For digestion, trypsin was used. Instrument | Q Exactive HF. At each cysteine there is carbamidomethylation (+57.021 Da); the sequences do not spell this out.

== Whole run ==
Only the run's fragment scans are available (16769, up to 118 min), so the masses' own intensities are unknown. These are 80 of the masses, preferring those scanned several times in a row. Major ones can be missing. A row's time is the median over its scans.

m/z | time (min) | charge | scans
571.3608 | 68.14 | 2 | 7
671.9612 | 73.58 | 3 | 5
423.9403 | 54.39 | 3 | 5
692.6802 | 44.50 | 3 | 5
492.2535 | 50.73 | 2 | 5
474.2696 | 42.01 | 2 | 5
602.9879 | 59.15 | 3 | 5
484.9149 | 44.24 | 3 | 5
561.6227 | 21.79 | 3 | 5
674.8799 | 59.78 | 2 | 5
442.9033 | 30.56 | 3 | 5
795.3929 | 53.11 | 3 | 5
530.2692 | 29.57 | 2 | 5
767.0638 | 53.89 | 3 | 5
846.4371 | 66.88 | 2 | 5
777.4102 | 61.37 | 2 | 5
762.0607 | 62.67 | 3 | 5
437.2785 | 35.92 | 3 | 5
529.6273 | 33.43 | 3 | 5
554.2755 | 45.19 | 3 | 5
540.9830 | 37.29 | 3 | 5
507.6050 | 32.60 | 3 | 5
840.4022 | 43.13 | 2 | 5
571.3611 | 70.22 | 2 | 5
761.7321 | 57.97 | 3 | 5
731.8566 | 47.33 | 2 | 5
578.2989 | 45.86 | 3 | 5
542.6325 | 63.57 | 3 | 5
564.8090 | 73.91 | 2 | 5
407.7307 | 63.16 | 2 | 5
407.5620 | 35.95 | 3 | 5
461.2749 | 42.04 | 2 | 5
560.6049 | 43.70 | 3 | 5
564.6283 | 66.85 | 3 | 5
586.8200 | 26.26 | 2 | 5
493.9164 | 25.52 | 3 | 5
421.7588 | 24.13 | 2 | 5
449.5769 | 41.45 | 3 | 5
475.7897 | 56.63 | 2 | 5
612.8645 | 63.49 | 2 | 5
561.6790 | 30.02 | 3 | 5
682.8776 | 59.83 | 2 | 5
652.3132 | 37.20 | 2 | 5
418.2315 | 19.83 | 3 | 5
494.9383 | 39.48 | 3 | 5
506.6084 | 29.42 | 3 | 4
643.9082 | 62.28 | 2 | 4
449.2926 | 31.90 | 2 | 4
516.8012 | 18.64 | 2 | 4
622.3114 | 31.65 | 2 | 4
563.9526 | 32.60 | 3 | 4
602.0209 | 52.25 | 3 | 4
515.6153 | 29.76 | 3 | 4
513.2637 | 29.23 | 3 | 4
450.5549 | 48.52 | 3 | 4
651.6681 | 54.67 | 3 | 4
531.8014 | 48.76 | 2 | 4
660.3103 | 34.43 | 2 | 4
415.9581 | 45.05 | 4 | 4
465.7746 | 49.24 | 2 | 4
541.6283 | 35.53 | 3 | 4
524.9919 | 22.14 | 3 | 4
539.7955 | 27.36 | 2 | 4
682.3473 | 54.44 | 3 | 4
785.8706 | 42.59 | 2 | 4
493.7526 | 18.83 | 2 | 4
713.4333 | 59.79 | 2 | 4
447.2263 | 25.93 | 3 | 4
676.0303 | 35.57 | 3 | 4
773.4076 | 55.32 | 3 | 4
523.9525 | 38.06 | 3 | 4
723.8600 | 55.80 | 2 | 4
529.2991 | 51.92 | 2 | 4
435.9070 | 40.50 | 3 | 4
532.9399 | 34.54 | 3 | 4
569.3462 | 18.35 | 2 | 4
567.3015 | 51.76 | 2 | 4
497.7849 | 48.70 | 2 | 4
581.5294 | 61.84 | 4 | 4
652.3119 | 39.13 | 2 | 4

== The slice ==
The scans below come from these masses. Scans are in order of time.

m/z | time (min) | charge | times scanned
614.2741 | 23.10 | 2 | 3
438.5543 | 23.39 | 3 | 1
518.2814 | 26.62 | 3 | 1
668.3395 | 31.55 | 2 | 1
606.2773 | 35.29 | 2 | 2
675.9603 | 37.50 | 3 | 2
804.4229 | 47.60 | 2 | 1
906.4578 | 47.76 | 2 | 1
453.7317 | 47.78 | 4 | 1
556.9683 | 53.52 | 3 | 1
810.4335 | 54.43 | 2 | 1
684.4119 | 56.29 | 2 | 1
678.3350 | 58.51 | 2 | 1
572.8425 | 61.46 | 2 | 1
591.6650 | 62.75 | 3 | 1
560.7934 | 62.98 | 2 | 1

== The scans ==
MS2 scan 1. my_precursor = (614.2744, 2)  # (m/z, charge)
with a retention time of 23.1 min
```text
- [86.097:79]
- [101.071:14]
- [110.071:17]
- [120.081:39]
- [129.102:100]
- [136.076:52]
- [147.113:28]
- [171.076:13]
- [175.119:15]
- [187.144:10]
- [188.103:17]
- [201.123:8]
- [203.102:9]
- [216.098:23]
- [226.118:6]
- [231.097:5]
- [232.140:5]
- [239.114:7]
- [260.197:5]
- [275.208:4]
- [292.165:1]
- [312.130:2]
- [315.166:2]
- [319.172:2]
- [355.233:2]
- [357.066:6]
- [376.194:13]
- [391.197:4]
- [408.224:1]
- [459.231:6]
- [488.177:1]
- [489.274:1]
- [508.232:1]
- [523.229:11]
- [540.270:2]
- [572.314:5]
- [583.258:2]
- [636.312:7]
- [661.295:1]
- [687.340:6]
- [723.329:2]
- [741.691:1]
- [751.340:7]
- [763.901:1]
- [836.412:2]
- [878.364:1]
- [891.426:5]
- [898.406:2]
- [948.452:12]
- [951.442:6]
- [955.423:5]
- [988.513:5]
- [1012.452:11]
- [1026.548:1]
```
Peak assignments: y1 = 175.119, y2 = 232.140, y3 = 319.172, y4 = 376.194, y5 = 489.274, y6 = 636.312, y7 = 751.340, y8 = 898.406, y9 = 955.423, y10 = 1012.452, b2 = 216.098, y6-CH4SO = 572.314, y7-CH4SO = 687.340, y9-CH4SO = 891.426, y10-CH4SO = 948.452, b4-H2O = 312.130, a2 = 188.103, int(IGSG) = 315.166, immonium L/I = 86.097, immonium F = 120.081
Candidate sequences:
1. NTGGFDM(ox)IGSGR [near certain, 99%]

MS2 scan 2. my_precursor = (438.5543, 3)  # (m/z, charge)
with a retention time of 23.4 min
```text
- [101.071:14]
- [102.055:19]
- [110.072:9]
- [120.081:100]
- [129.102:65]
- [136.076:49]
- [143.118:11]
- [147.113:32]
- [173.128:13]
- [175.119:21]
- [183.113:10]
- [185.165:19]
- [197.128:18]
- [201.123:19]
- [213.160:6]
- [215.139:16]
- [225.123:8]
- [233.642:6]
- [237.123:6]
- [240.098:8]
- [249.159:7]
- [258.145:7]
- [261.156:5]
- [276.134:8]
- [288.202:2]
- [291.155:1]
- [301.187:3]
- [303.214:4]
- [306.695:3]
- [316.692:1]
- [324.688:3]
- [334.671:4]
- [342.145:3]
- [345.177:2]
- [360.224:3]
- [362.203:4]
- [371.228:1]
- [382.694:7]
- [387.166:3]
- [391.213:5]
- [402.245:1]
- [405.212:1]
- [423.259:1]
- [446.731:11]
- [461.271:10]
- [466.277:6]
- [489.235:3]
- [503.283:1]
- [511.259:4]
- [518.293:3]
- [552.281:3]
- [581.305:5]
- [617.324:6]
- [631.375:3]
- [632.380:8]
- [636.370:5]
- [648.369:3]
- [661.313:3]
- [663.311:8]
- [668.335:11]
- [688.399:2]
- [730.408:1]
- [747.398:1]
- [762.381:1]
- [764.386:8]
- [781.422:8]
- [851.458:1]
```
Peak assignments: y1 = 175.119, y2 = 303.214, y3 = 466.277, y3^2 = 233.642, y4 = 581.305, y4^2 = 291.155, y5 = 668.335, y5^2 = 334.671, y6 = 781.422, y6^2 = 391.213, y6-NH3 = 764.386, y7-NH3^2 = 446.731, b2-H2O = 240.098, b3-H2O = 387.166, a1 = 102.055, int(LS-CO) = 173.128, int(LS-H2O) = 183.113, int(LS) = 201.123, int(QF) = 276.134, immonium Q = 101.071, immonium F = 120.081, immonium Y = 136.076
Candidate sequences:
1. EQFQLSDYKR [near certain, 99%]

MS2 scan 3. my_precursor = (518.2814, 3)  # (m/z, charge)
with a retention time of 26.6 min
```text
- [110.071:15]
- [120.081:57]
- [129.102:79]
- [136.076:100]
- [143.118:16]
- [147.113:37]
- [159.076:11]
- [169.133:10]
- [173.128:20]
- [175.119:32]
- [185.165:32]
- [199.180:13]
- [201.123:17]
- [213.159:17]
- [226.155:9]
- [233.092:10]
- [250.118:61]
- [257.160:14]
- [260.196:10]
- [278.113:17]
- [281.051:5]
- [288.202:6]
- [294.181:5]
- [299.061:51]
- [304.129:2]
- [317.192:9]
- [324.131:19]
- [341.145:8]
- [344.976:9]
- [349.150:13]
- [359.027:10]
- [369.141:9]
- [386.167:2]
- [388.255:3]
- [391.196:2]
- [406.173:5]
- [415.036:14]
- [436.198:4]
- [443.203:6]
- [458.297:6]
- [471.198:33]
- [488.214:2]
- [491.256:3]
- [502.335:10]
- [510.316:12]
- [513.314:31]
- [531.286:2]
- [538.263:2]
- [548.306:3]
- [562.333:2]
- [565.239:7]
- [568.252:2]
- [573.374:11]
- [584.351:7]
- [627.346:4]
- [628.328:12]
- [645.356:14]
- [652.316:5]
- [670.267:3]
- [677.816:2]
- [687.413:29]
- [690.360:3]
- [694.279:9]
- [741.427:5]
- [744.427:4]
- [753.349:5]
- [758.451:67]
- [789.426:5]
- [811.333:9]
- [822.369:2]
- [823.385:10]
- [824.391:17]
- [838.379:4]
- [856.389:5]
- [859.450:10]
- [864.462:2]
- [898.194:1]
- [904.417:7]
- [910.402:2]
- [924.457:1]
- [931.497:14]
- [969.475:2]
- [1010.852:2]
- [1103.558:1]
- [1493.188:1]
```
Peak assignments: none made
Candidate sequences: no reliable match

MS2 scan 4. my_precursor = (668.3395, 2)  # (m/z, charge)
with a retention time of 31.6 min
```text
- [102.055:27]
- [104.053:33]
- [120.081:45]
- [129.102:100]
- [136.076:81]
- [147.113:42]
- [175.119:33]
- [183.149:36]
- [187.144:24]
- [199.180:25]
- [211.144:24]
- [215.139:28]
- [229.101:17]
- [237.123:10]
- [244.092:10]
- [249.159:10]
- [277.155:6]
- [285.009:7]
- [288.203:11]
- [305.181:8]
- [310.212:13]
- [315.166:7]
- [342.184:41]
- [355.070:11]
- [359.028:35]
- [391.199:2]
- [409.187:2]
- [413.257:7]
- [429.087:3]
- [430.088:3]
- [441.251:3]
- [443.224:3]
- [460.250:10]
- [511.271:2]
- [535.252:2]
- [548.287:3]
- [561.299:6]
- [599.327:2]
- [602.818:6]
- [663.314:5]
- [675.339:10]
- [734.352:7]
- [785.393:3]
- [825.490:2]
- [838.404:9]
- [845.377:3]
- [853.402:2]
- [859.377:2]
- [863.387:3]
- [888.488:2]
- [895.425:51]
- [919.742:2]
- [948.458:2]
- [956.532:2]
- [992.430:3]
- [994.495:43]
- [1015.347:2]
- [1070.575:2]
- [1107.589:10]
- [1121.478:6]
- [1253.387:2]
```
Peak assignments: y1 = 175.119, y4 = 460.250, y5 = 561.299, y6 = 675.339, y7 = 838.404, y8 = 895.425, y9 = 994.495, y11^2 = 602.818, b2 = 229.101, b3 = 342.184, b4 = 441.251, y4-NH3 = 443.224, a4 = 413.257, int(PIV) = 310.212, immonium M = 104.053, immonium Y = 136.076
Candidate sequences:
1. MPIVGYNTPSTR [near certain, 99%]

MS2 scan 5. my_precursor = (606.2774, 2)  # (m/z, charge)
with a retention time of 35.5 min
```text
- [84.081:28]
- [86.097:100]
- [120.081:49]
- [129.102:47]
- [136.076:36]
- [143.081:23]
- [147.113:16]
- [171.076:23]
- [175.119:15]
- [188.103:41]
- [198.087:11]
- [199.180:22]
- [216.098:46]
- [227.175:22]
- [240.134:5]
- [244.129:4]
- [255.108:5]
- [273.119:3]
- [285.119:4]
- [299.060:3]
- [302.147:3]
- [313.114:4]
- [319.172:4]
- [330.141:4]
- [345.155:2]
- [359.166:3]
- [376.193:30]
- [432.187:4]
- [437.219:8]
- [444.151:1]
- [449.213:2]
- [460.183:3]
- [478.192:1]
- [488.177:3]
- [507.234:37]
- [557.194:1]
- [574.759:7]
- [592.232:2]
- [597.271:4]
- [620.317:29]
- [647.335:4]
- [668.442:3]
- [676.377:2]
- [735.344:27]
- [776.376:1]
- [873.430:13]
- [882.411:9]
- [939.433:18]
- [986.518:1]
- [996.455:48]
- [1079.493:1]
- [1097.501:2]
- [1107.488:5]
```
Relative to scan 1, the neutral mass is about 15.99 Da lighter. The peaks in common include that scan's b2, y1, y3 and y4. Shifted by that mass: scan 1's y6 to 620.317, y7 to 735.344, y8 to 882.411, y9 to 939.433, y10 to 996.455.
Peak assignments: y1 = 175.119, y3 = 319.172, y4 = 376.193, y6 = 620.317, y7 = 735.344, y8 = 882.411, y9 = 939.433, y10 = 996.455, y11 = 1097.501, b2 = 216.098, b3 = 273.119, b4 = 330.141, b6 = 592.232, y3-NH3 = 302.147, y4-NH3 = 359.166, y11-H2O = 1079.493, b2-H2O = 198.087, b3-H2O = 255.108, b4-NH3 = 313.114, b5-NH3 = 460.183, a2 = 188.103, prec-H2O^2 = 597.271, immonium L/I = 86.097, immonium F = 120.081
Candidate sequences:
1. NTGGFDMIGSGR [very likely, 95%]

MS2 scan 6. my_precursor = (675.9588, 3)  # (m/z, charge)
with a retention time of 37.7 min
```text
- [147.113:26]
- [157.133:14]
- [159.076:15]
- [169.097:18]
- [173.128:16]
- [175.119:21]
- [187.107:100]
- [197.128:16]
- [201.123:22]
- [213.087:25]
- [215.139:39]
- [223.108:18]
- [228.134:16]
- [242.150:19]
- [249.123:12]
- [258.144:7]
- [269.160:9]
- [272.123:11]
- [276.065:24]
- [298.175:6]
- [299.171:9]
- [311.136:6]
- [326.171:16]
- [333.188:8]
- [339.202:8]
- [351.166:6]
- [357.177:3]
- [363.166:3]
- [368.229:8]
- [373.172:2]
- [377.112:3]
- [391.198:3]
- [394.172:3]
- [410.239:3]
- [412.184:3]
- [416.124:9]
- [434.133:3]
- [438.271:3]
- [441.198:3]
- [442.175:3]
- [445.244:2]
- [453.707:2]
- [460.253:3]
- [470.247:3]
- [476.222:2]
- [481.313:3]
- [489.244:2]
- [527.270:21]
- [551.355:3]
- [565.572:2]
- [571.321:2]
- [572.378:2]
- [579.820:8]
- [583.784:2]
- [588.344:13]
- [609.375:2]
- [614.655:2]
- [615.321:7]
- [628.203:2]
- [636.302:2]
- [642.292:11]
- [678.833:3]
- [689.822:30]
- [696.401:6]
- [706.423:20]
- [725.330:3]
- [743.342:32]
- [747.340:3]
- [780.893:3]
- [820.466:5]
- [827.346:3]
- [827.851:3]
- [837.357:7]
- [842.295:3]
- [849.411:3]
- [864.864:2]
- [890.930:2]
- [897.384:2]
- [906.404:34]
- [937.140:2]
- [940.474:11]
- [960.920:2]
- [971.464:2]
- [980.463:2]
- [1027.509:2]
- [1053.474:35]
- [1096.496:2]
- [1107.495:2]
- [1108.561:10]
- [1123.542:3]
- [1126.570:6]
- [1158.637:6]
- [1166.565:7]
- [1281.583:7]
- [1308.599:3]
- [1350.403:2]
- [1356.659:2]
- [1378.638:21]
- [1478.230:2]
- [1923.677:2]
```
Peak assignments: y1 = 175.119, y3 = 333.188, y4 = 470.247, y5 = 527.270, y6 = 642.292, y7 = 743.342, y8 = 906.404, y8^2 = 453.707, y9 = 1053.474, y10 = 1166.565, y10^2 = 583.784, y11 = 1281.583, y12 = 1378.638, y12^2 = 689.822, y13^2 = 747.340, y14^2 = 827.346, b3 = 272.123, b4 = 373.172, y7-H2O = 725.330, y7-H2O^2 = 363.166, y16-H2O^2 = 897.384, b8-H2O = 842.295, a2 = 187.107, int(VGT) = 258.144, int(PDI) = 326.171, int(TCD) = 377.112, int(FYT) = 412.184, int(GTCD) = 434.133, int(DPDI) = 441.198, int(PDIFY) = 636.302, y14^2 13C = 827.851
Candidate sequences:
1. DVGTCDPDIFYTDGHGTR [near certain, 99%]

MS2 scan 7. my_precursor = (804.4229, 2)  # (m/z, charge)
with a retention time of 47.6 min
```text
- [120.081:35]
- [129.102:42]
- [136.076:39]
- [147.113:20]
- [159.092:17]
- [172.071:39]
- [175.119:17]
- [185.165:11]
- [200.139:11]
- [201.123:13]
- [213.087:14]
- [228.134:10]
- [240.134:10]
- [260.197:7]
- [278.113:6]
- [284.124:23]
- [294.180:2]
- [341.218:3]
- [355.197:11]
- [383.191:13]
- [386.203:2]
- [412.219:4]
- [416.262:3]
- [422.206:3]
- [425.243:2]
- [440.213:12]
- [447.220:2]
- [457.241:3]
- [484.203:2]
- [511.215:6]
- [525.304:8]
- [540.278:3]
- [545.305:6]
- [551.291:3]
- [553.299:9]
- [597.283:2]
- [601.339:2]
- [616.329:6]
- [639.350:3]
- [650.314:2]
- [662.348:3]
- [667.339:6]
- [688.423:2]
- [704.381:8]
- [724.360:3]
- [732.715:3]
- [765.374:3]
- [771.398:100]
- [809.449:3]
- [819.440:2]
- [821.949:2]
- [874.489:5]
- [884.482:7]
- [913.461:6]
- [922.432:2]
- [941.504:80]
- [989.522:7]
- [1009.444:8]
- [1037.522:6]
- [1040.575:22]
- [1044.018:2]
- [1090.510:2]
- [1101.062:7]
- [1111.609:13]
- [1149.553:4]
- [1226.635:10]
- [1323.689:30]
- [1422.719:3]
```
Peak assignments: y1 = 175.119, y3 = 416.262, y4 = 545.305, y6 = 771.398, y7 = 884.482, y8 = 941.504, y9 = 1040.575, y10 = 1111.609, y11 = 1226.635, y12 = 1323.689, y12^2 = 662.348, b2 = 172.071, b7 = 667.339, b8 = 724.360, b7-NH3 = 650.314, b9-H2O = 819.440, a7 = 639.350, int(NL-CO) = 200.139, int(PD) = 213.087, int(NL) = 228.134, int(PDA) = 284.124, int(AVGI) = 341.218, int(PDAV) = 383.191, int(NLPD) = 440.213, int(PEEQ) = 484.203, int(PDAVGI) = 553.299, int(PEEQL) = 597.283
Candidate sequences:
1. GNLPDAVGIPEEQLR [near certain, 99%]

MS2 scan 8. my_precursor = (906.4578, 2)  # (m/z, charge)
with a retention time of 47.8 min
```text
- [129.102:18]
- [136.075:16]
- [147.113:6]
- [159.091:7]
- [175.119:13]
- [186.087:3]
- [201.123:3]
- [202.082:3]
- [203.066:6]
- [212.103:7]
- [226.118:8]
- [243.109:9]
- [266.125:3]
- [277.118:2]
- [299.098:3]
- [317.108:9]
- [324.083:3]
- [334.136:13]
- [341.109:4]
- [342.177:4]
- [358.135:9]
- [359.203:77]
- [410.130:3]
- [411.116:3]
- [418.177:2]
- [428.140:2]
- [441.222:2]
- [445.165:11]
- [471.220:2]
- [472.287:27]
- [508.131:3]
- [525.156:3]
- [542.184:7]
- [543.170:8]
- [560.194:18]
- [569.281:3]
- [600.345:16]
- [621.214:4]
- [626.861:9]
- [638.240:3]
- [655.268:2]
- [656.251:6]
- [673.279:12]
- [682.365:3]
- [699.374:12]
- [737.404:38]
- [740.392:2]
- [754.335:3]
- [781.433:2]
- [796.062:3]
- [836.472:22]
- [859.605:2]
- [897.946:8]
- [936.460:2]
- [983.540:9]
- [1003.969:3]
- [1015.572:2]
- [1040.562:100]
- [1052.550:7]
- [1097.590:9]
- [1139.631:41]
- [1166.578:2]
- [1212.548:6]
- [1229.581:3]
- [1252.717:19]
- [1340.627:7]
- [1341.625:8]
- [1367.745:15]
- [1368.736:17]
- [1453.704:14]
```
Peak assignments: y1 = 175.119, y3 = 359.203, y4 = 472.287, y5 = 600.345, y6 = 737.404, y7 = 836.472, y8 = 983.540, y9 = 1040.562, y10 = 1139.631, y11 = 1252.717, y11^2 = 626.861, y12 = 1367.745, b2 = 203.066, b3 = 317.108, b4 = 445.165, b5 = 560.194, b6 = 673.279, b12 = 1340.627, b13 = 1453.704, y3-NH3 = 342.177, b3-H2O = 299.098, b4-NH3 = 428.140, b5-H2O = 542.184, b5-NH3 = 543.170, b6-H2O = 655.268, b6-NH3 = 656.251, b7-H2O = 754.335, prec-NH3^2 = 897.946, int(SN) = 202.082, int(NQ) = 243.109, int(HQ) = 266.125, int(NQD) = 358.135, int(GFVH) = 441.222, int(NQDL) = 471.220, b12 13C = 1341.625, y12 13C = 1368.736
Candidate sequences:
1. DSNQDLVGFVHQIPSR [near certain, 99%]

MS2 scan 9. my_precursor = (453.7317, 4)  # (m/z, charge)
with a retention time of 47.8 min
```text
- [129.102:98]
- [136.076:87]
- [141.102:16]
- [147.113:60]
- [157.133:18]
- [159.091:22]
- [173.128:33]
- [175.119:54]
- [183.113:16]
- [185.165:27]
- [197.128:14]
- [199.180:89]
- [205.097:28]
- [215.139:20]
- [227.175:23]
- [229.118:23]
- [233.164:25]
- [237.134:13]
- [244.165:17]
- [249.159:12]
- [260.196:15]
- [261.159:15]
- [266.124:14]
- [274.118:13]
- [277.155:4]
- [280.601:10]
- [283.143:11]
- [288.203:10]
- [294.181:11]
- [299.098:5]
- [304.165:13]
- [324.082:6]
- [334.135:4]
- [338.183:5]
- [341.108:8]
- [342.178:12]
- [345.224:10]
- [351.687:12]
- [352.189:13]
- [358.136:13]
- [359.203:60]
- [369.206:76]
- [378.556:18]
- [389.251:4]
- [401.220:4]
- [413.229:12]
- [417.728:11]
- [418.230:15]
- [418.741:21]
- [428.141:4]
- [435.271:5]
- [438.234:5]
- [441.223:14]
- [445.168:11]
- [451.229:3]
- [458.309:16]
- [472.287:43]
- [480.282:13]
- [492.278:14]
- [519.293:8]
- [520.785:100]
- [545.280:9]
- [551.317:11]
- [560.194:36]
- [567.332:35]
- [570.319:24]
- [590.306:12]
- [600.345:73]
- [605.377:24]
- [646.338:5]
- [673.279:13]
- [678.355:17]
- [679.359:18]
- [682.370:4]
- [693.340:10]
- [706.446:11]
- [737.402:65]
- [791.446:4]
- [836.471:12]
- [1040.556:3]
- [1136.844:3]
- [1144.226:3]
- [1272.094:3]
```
Same neutral mass as scan 8, in a different charge state and at about the same time. The peaks in common include scan 8's b6, y1, y3, y4, y5, y6, y7 and y9.
Peak assignments: y1 = 175.119, y3 = 359.203, y4 = 472.287, y5 = 600.345, y6 = 737.402, y6^2 = 369.206, y7 = 836.471, y7^2 = 418.741, y8^2 = 492.278, y9 = 1040.556, y9^2 = 520.785, y10^2 = 570.319, b4 = 445.168, b5 = 560.194, b6 = 673.279, y3-NH3 = 342.178, b3-H2O = 299.098, b4-NH3 = 428.141, int(VGF) = 304.165, int(NQD) = 358.136, int(GFVH) = 441.223
Candidate sequences:
1. DSNQDLVGFVHQIPSR [near certain, 99%]

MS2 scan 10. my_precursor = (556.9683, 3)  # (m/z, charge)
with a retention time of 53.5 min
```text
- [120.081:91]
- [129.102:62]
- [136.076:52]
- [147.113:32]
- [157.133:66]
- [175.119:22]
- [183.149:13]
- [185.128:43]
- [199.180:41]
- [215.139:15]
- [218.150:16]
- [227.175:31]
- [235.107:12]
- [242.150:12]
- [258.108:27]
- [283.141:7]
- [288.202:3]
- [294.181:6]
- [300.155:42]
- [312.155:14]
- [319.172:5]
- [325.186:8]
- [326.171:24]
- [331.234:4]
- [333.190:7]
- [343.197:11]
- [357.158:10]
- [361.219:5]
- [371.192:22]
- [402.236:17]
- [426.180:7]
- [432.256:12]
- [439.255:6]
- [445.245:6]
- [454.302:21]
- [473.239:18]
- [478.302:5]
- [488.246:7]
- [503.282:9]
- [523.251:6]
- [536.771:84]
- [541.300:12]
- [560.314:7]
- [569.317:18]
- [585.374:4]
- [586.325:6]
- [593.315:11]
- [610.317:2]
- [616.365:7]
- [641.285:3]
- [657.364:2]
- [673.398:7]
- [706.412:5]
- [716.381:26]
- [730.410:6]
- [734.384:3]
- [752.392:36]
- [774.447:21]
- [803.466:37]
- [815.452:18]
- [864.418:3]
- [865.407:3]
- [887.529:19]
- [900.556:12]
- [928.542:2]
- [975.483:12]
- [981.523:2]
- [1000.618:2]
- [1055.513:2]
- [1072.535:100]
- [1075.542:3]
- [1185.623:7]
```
Peak assignments: y1 = 175.119, y3 = 333.190, y4 = 432.256, y5 = 569.317, y6 = 716.381, y7 = 815.452, y8 = 975.483, y8^2 = 488.246, y9 = 1072.535, y9^2 = 536.771, y10 = 1185.623, y10^2 = 593.315, b2 = 185.128, b3 = 242.150, b4 = 371.192, y9-NH3 = 1055.513, b11-H2O^2 = 610.317, a2 = 157.133, a4 = 343.197, int(LI-CO) = 199.180, int(LI) = 227.175, int(AGE) = 258.108, int(GEL) = 300.155, int(PCV) = 357.158, int(PCVFH) = 641.285, immonium F = 120.081
Candidate sequences:
1. IAGELIPCVFHVSAR [likely, 75%]

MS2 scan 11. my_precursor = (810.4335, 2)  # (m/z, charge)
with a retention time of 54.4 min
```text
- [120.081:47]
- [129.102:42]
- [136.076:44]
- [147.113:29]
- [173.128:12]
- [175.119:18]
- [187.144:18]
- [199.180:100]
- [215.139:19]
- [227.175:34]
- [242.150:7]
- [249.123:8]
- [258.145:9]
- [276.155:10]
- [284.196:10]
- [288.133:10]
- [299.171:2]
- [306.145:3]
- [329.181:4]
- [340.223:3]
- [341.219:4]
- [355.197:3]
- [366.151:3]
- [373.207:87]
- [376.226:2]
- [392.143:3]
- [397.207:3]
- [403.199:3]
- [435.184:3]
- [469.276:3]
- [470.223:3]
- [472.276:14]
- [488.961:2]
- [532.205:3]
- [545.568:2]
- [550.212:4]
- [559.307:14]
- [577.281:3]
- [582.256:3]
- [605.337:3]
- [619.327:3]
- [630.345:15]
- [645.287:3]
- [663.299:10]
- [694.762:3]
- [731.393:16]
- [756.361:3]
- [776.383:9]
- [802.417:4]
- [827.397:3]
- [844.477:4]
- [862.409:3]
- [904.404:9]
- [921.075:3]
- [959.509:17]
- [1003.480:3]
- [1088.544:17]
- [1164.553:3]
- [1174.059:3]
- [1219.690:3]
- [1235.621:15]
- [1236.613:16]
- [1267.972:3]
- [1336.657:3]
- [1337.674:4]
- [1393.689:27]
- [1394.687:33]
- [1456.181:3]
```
Peak assignments: y1 = 147.113, y2 = 276.155, y3 = 373.207, y4 = 472.276, y5 = 559.307, y6 = 630.345, y7 = 731.393, y8 = 844.477, y9 = 959.509, y10 = 1088.544, y11 = 1235.621, y12 = 1336.657, y13 = 1393.689, b2 = 227.175, b3 = 284.196, b7 = 776.383, y1-H2O = 129.102, y2-H2O = 258.145, y3-H2O = 355.197, a2 = 199.180, int(IT-CO) = 187.144, int(IT) = 215.139, int(TF) = 249.123, int(GTF-H2O) = 288.133, int(GTF) = 306.145, int(FED) = 392.143, int(GTFE) = 435.184, immonium F = 120.081, y13 13C = 1394.687
Candidate sequences:
1. IIGTFEDITASVPEK [near certain, 99%]

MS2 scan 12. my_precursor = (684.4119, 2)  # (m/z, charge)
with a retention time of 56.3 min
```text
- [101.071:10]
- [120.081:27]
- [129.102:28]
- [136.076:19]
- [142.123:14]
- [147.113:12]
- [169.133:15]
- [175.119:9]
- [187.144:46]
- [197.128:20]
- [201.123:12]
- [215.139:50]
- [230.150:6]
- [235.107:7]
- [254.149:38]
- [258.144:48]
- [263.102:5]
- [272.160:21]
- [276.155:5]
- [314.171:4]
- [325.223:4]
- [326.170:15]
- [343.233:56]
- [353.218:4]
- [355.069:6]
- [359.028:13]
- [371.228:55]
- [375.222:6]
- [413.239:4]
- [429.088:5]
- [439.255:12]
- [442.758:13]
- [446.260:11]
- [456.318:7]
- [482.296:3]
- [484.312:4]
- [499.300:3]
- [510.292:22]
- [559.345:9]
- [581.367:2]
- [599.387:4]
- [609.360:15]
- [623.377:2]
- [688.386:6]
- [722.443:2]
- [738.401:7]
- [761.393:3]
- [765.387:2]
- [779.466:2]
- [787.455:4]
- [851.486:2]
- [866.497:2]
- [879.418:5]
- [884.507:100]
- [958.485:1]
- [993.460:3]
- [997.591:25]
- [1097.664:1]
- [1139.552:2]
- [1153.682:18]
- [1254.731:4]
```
Peak assignments: y1 = 147.113, y2 = 276.155, y3 = 375.222, y4 = 446.260, y5 = 559.345, y6 = 688.386, y7 = 787.455, y8 = 884.507, y8^2 = 442.758, y9 = 997.591, y9^2 = 499.300, y11 = 1153.682, y12 = 1254.731, b2 = 215.139, b3 = 272.160, b4 = 371.228, b5 = 484.312, b6 = 581.367, y1-H2O = 129.102, y2-H2O = 258.144, y8-H2O = 866.497, b2-H2O = 197.128, b3-H2O = 254.149, b4-H2O = 353.218, a2 = 187.144, a4 = 343.233, a5 = 456.318, int(ELA) = 314.171, int(PVE) = 326.170, int(VELA) = 413.239, int(IPVE) = 439.255, int(PVELA) = 510.292, int(PVELAV) = 609.360
Candidate sequences:
1. ITGVIPVELAVEK [near certain, 99%]

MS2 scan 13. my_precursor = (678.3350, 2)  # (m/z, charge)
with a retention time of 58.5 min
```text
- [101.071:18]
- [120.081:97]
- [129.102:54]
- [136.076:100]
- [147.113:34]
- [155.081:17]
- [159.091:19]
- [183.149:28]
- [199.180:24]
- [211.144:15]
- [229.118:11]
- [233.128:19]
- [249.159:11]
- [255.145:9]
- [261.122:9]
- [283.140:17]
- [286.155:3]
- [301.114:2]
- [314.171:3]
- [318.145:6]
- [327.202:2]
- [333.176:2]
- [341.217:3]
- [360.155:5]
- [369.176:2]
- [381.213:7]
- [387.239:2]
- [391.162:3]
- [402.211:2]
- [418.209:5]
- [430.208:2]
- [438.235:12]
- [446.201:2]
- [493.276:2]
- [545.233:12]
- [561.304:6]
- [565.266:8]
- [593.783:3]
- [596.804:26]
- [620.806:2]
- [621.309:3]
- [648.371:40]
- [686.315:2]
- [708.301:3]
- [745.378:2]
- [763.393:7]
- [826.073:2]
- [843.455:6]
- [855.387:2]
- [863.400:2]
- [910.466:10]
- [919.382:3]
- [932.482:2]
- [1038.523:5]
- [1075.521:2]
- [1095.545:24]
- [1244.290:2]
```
Peak assignments: y1 = 147.113, y3 = 381.213, y4 = 438.235, y6 = 648.371, y7 = 763.393, y8 = 910.466, y10 = 1038.523, y11 = 1095.545, y12^2 = 596.804, b2 = 261.122, b3 = 318.145, b5 = 446.201, b7 = 708.301, y1-H2O = 129.102, y7-H2O = 745.378, a2 = 233.128, a5 = 418.209, int(PG) = 155.081, int(PL-CO) = 183.149, int(PL) = 211.144, int(PGGA) = 283.140, int(FDP) = 360.155, int(GAFD) = 391.162, int(PGGAF) = 430.208, int(PGGAFD) = 545.233, immonium F = 120.081, immonium Y = 136.076
Candidate sequences:
1. YPGGAFDPLGFSK [near certain, 99%]

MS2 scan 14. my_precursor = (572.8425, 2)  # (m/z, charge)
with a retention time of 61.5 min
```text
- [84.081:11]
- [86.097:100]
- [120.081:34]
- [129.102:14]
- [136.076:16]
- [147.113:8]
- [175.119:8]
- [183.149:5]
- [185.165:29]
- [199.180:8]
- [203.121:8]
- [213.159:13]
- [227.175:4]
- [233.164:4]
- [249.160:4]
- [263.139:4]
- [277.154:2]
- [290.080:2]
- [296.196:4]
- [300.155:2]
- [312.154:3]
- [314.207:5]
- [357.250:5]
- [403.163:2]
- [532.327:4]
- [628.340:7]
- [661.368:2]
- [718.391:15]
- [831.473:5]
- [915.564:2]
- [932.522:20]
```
Peak assignments: y1 = 175.119, y4 = 532.327, y5 = 661.368, y6 = 718.391, y7 = 831.473, y8 = 932.522, b2 = 213.159, b3 = 314.207, b3-H2O = 296.196, a2 = 185.165, int(LGE) = 300.155, immonium L/I = 86.097
Candidate sequences:
1. IVTLGEIMLR [near certain, 99%]

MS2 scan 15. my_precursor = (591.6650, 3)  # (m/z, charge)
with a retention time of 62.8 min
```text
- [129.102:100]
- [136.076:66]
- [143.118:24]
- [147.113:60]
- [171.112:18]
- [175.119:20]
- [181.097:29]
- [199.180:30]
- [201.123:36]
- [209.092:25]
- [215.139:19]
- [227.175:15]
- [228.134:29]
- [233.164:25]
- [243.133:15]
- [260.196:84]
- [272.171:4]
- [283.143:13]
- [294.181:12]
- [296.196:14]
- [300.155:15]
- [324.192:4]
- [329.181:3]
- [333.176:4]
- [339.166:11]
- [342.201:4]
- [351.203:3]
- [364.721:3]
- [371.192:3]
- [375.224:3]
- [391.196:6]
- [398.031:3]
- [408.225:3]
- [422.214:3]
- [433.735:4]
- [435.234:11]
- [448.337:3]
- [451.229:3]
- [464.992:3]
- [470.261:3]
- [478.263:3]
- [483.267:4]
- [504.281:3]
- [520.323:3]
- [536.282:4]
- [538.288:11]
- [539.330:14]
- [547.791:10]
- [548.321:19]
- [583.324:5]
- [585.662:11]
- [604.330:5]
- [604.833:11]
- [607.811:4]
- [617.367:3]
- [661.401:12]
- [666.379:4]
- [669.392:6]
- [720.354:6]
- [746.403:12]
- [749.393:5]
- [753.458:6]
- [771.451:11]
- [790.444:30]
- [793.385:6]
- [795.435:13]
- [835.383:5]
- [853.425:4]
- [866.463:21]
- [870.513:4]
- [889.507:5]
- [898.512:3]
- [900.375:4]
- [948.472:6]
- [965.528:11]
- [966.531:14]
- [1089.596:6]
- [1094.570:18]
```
Peak assignments: y1 = 147.113, y2 = 260.196, y3 = 375.224, y4 = 538.288, y5 = 666.379, y6 = 795.435, y7 = 866.463, y7^2 = 433.735, y8 = 965.528, y8^2 = 483.267, y9 = 1094.570, y9^2 = 547.791, y10^2 = 604.330, y1-H2O = 129.102, b2-NH3 = 209.092, b4-H2O = 435.234, b5-H2O = 548.321, b6-H2O = 661.401, b7-H2O = 790.444, b8-H2O = 889.507, b10-H2O = 1089.596, prec-H2O^3 = 585.662, int(VA-CO) = 143.118, int(VA) = 171.112, int(LL-CO) = 199.180, int(LE-CO) = 215.139, int(LL) = 227.175, int(LN) = 228.134, int(LE) = 243.133, int(EVA) = 300.155, int(LEV-H2O) = 324.192, int(AEK) = 329.181, int(LEV) = 342.201, int(NLLE) = 470.261, immonium Y = 136.076, y8 13C = 966.531
Candidate sequences:
1. QPLNLLEVAEKYDIK [near certain, 99%]

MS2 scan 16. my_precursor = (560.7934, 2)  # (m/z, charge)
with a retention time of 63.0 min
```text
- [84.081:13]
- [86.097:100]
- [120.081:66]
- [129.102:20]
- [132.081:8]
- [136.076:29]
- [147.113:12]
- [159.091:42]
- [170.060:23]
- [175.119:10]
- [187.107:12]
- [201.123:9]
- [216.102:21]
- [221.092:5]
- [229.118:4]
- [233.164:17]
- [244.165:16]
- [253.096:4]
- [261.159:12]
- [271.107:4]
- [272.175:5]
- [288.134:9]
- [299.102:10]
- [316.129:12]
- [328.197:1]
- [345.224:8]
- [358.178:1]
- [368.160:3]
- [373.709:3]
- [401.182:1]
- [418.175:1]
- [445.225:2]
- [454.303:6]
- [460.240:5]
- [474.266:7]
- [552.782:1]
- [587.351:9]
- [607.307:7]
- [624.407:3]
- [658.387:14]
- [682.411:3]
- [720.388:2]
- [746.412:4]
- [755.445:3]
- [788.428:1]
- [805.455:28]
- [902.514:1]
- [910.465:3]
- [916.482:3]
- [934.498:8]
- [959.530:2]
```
Peak assignments: y1 = 175.119, y3 = 345.224, y4 = 474.266, y5 = 587.351, y6 = 658.387, y7 = 805.455, y8 = 934.498, b2 = 316.129, y3-NH3 = 328.197, y7-NH3 = 788.428, y8-H2O = 916.482, a2 = 288.134, immonium L/I = 86.097, immonium F = 120.081, immonium W = 159.091
Candidate sequences:
1. WEFALEGLR [near certain, 99%]

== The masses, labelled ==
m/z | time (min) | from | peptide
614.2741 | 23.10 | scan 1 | NTGGFDM(ox)IGSGR
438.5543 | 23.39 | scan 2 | EQFQLSDYKR
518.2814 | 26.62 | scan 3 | unknown
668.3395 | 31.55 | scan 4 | MPIVGYNTPSTR
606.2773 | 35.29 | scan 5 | NTGGFDMIGSGR
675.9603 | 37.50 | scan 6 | DVGTCDPDIFYTDGHGTR
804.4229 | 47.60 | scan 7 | GNLPDAVGIPEEQLR
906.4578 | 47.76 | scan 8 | DSNQDLVGFVHQIPSR
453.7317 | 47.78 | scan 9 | DSNQDLVGFVHQIPSR
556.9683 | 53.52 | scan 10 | IAGELIPCVFHVSAR (uncertain)
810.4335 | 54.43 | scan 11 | IIGTFEDITASVPEK
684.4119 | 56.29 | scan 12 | ITGVIPVELAVEK
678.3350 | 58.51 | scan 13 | YPGGAFDPLGFSK
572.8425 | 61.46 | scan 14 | IVTLGEIMLR
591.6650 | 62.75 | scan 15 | QPLNLLEVAEKYDIK
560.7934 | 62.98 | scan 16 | WEFALEGLR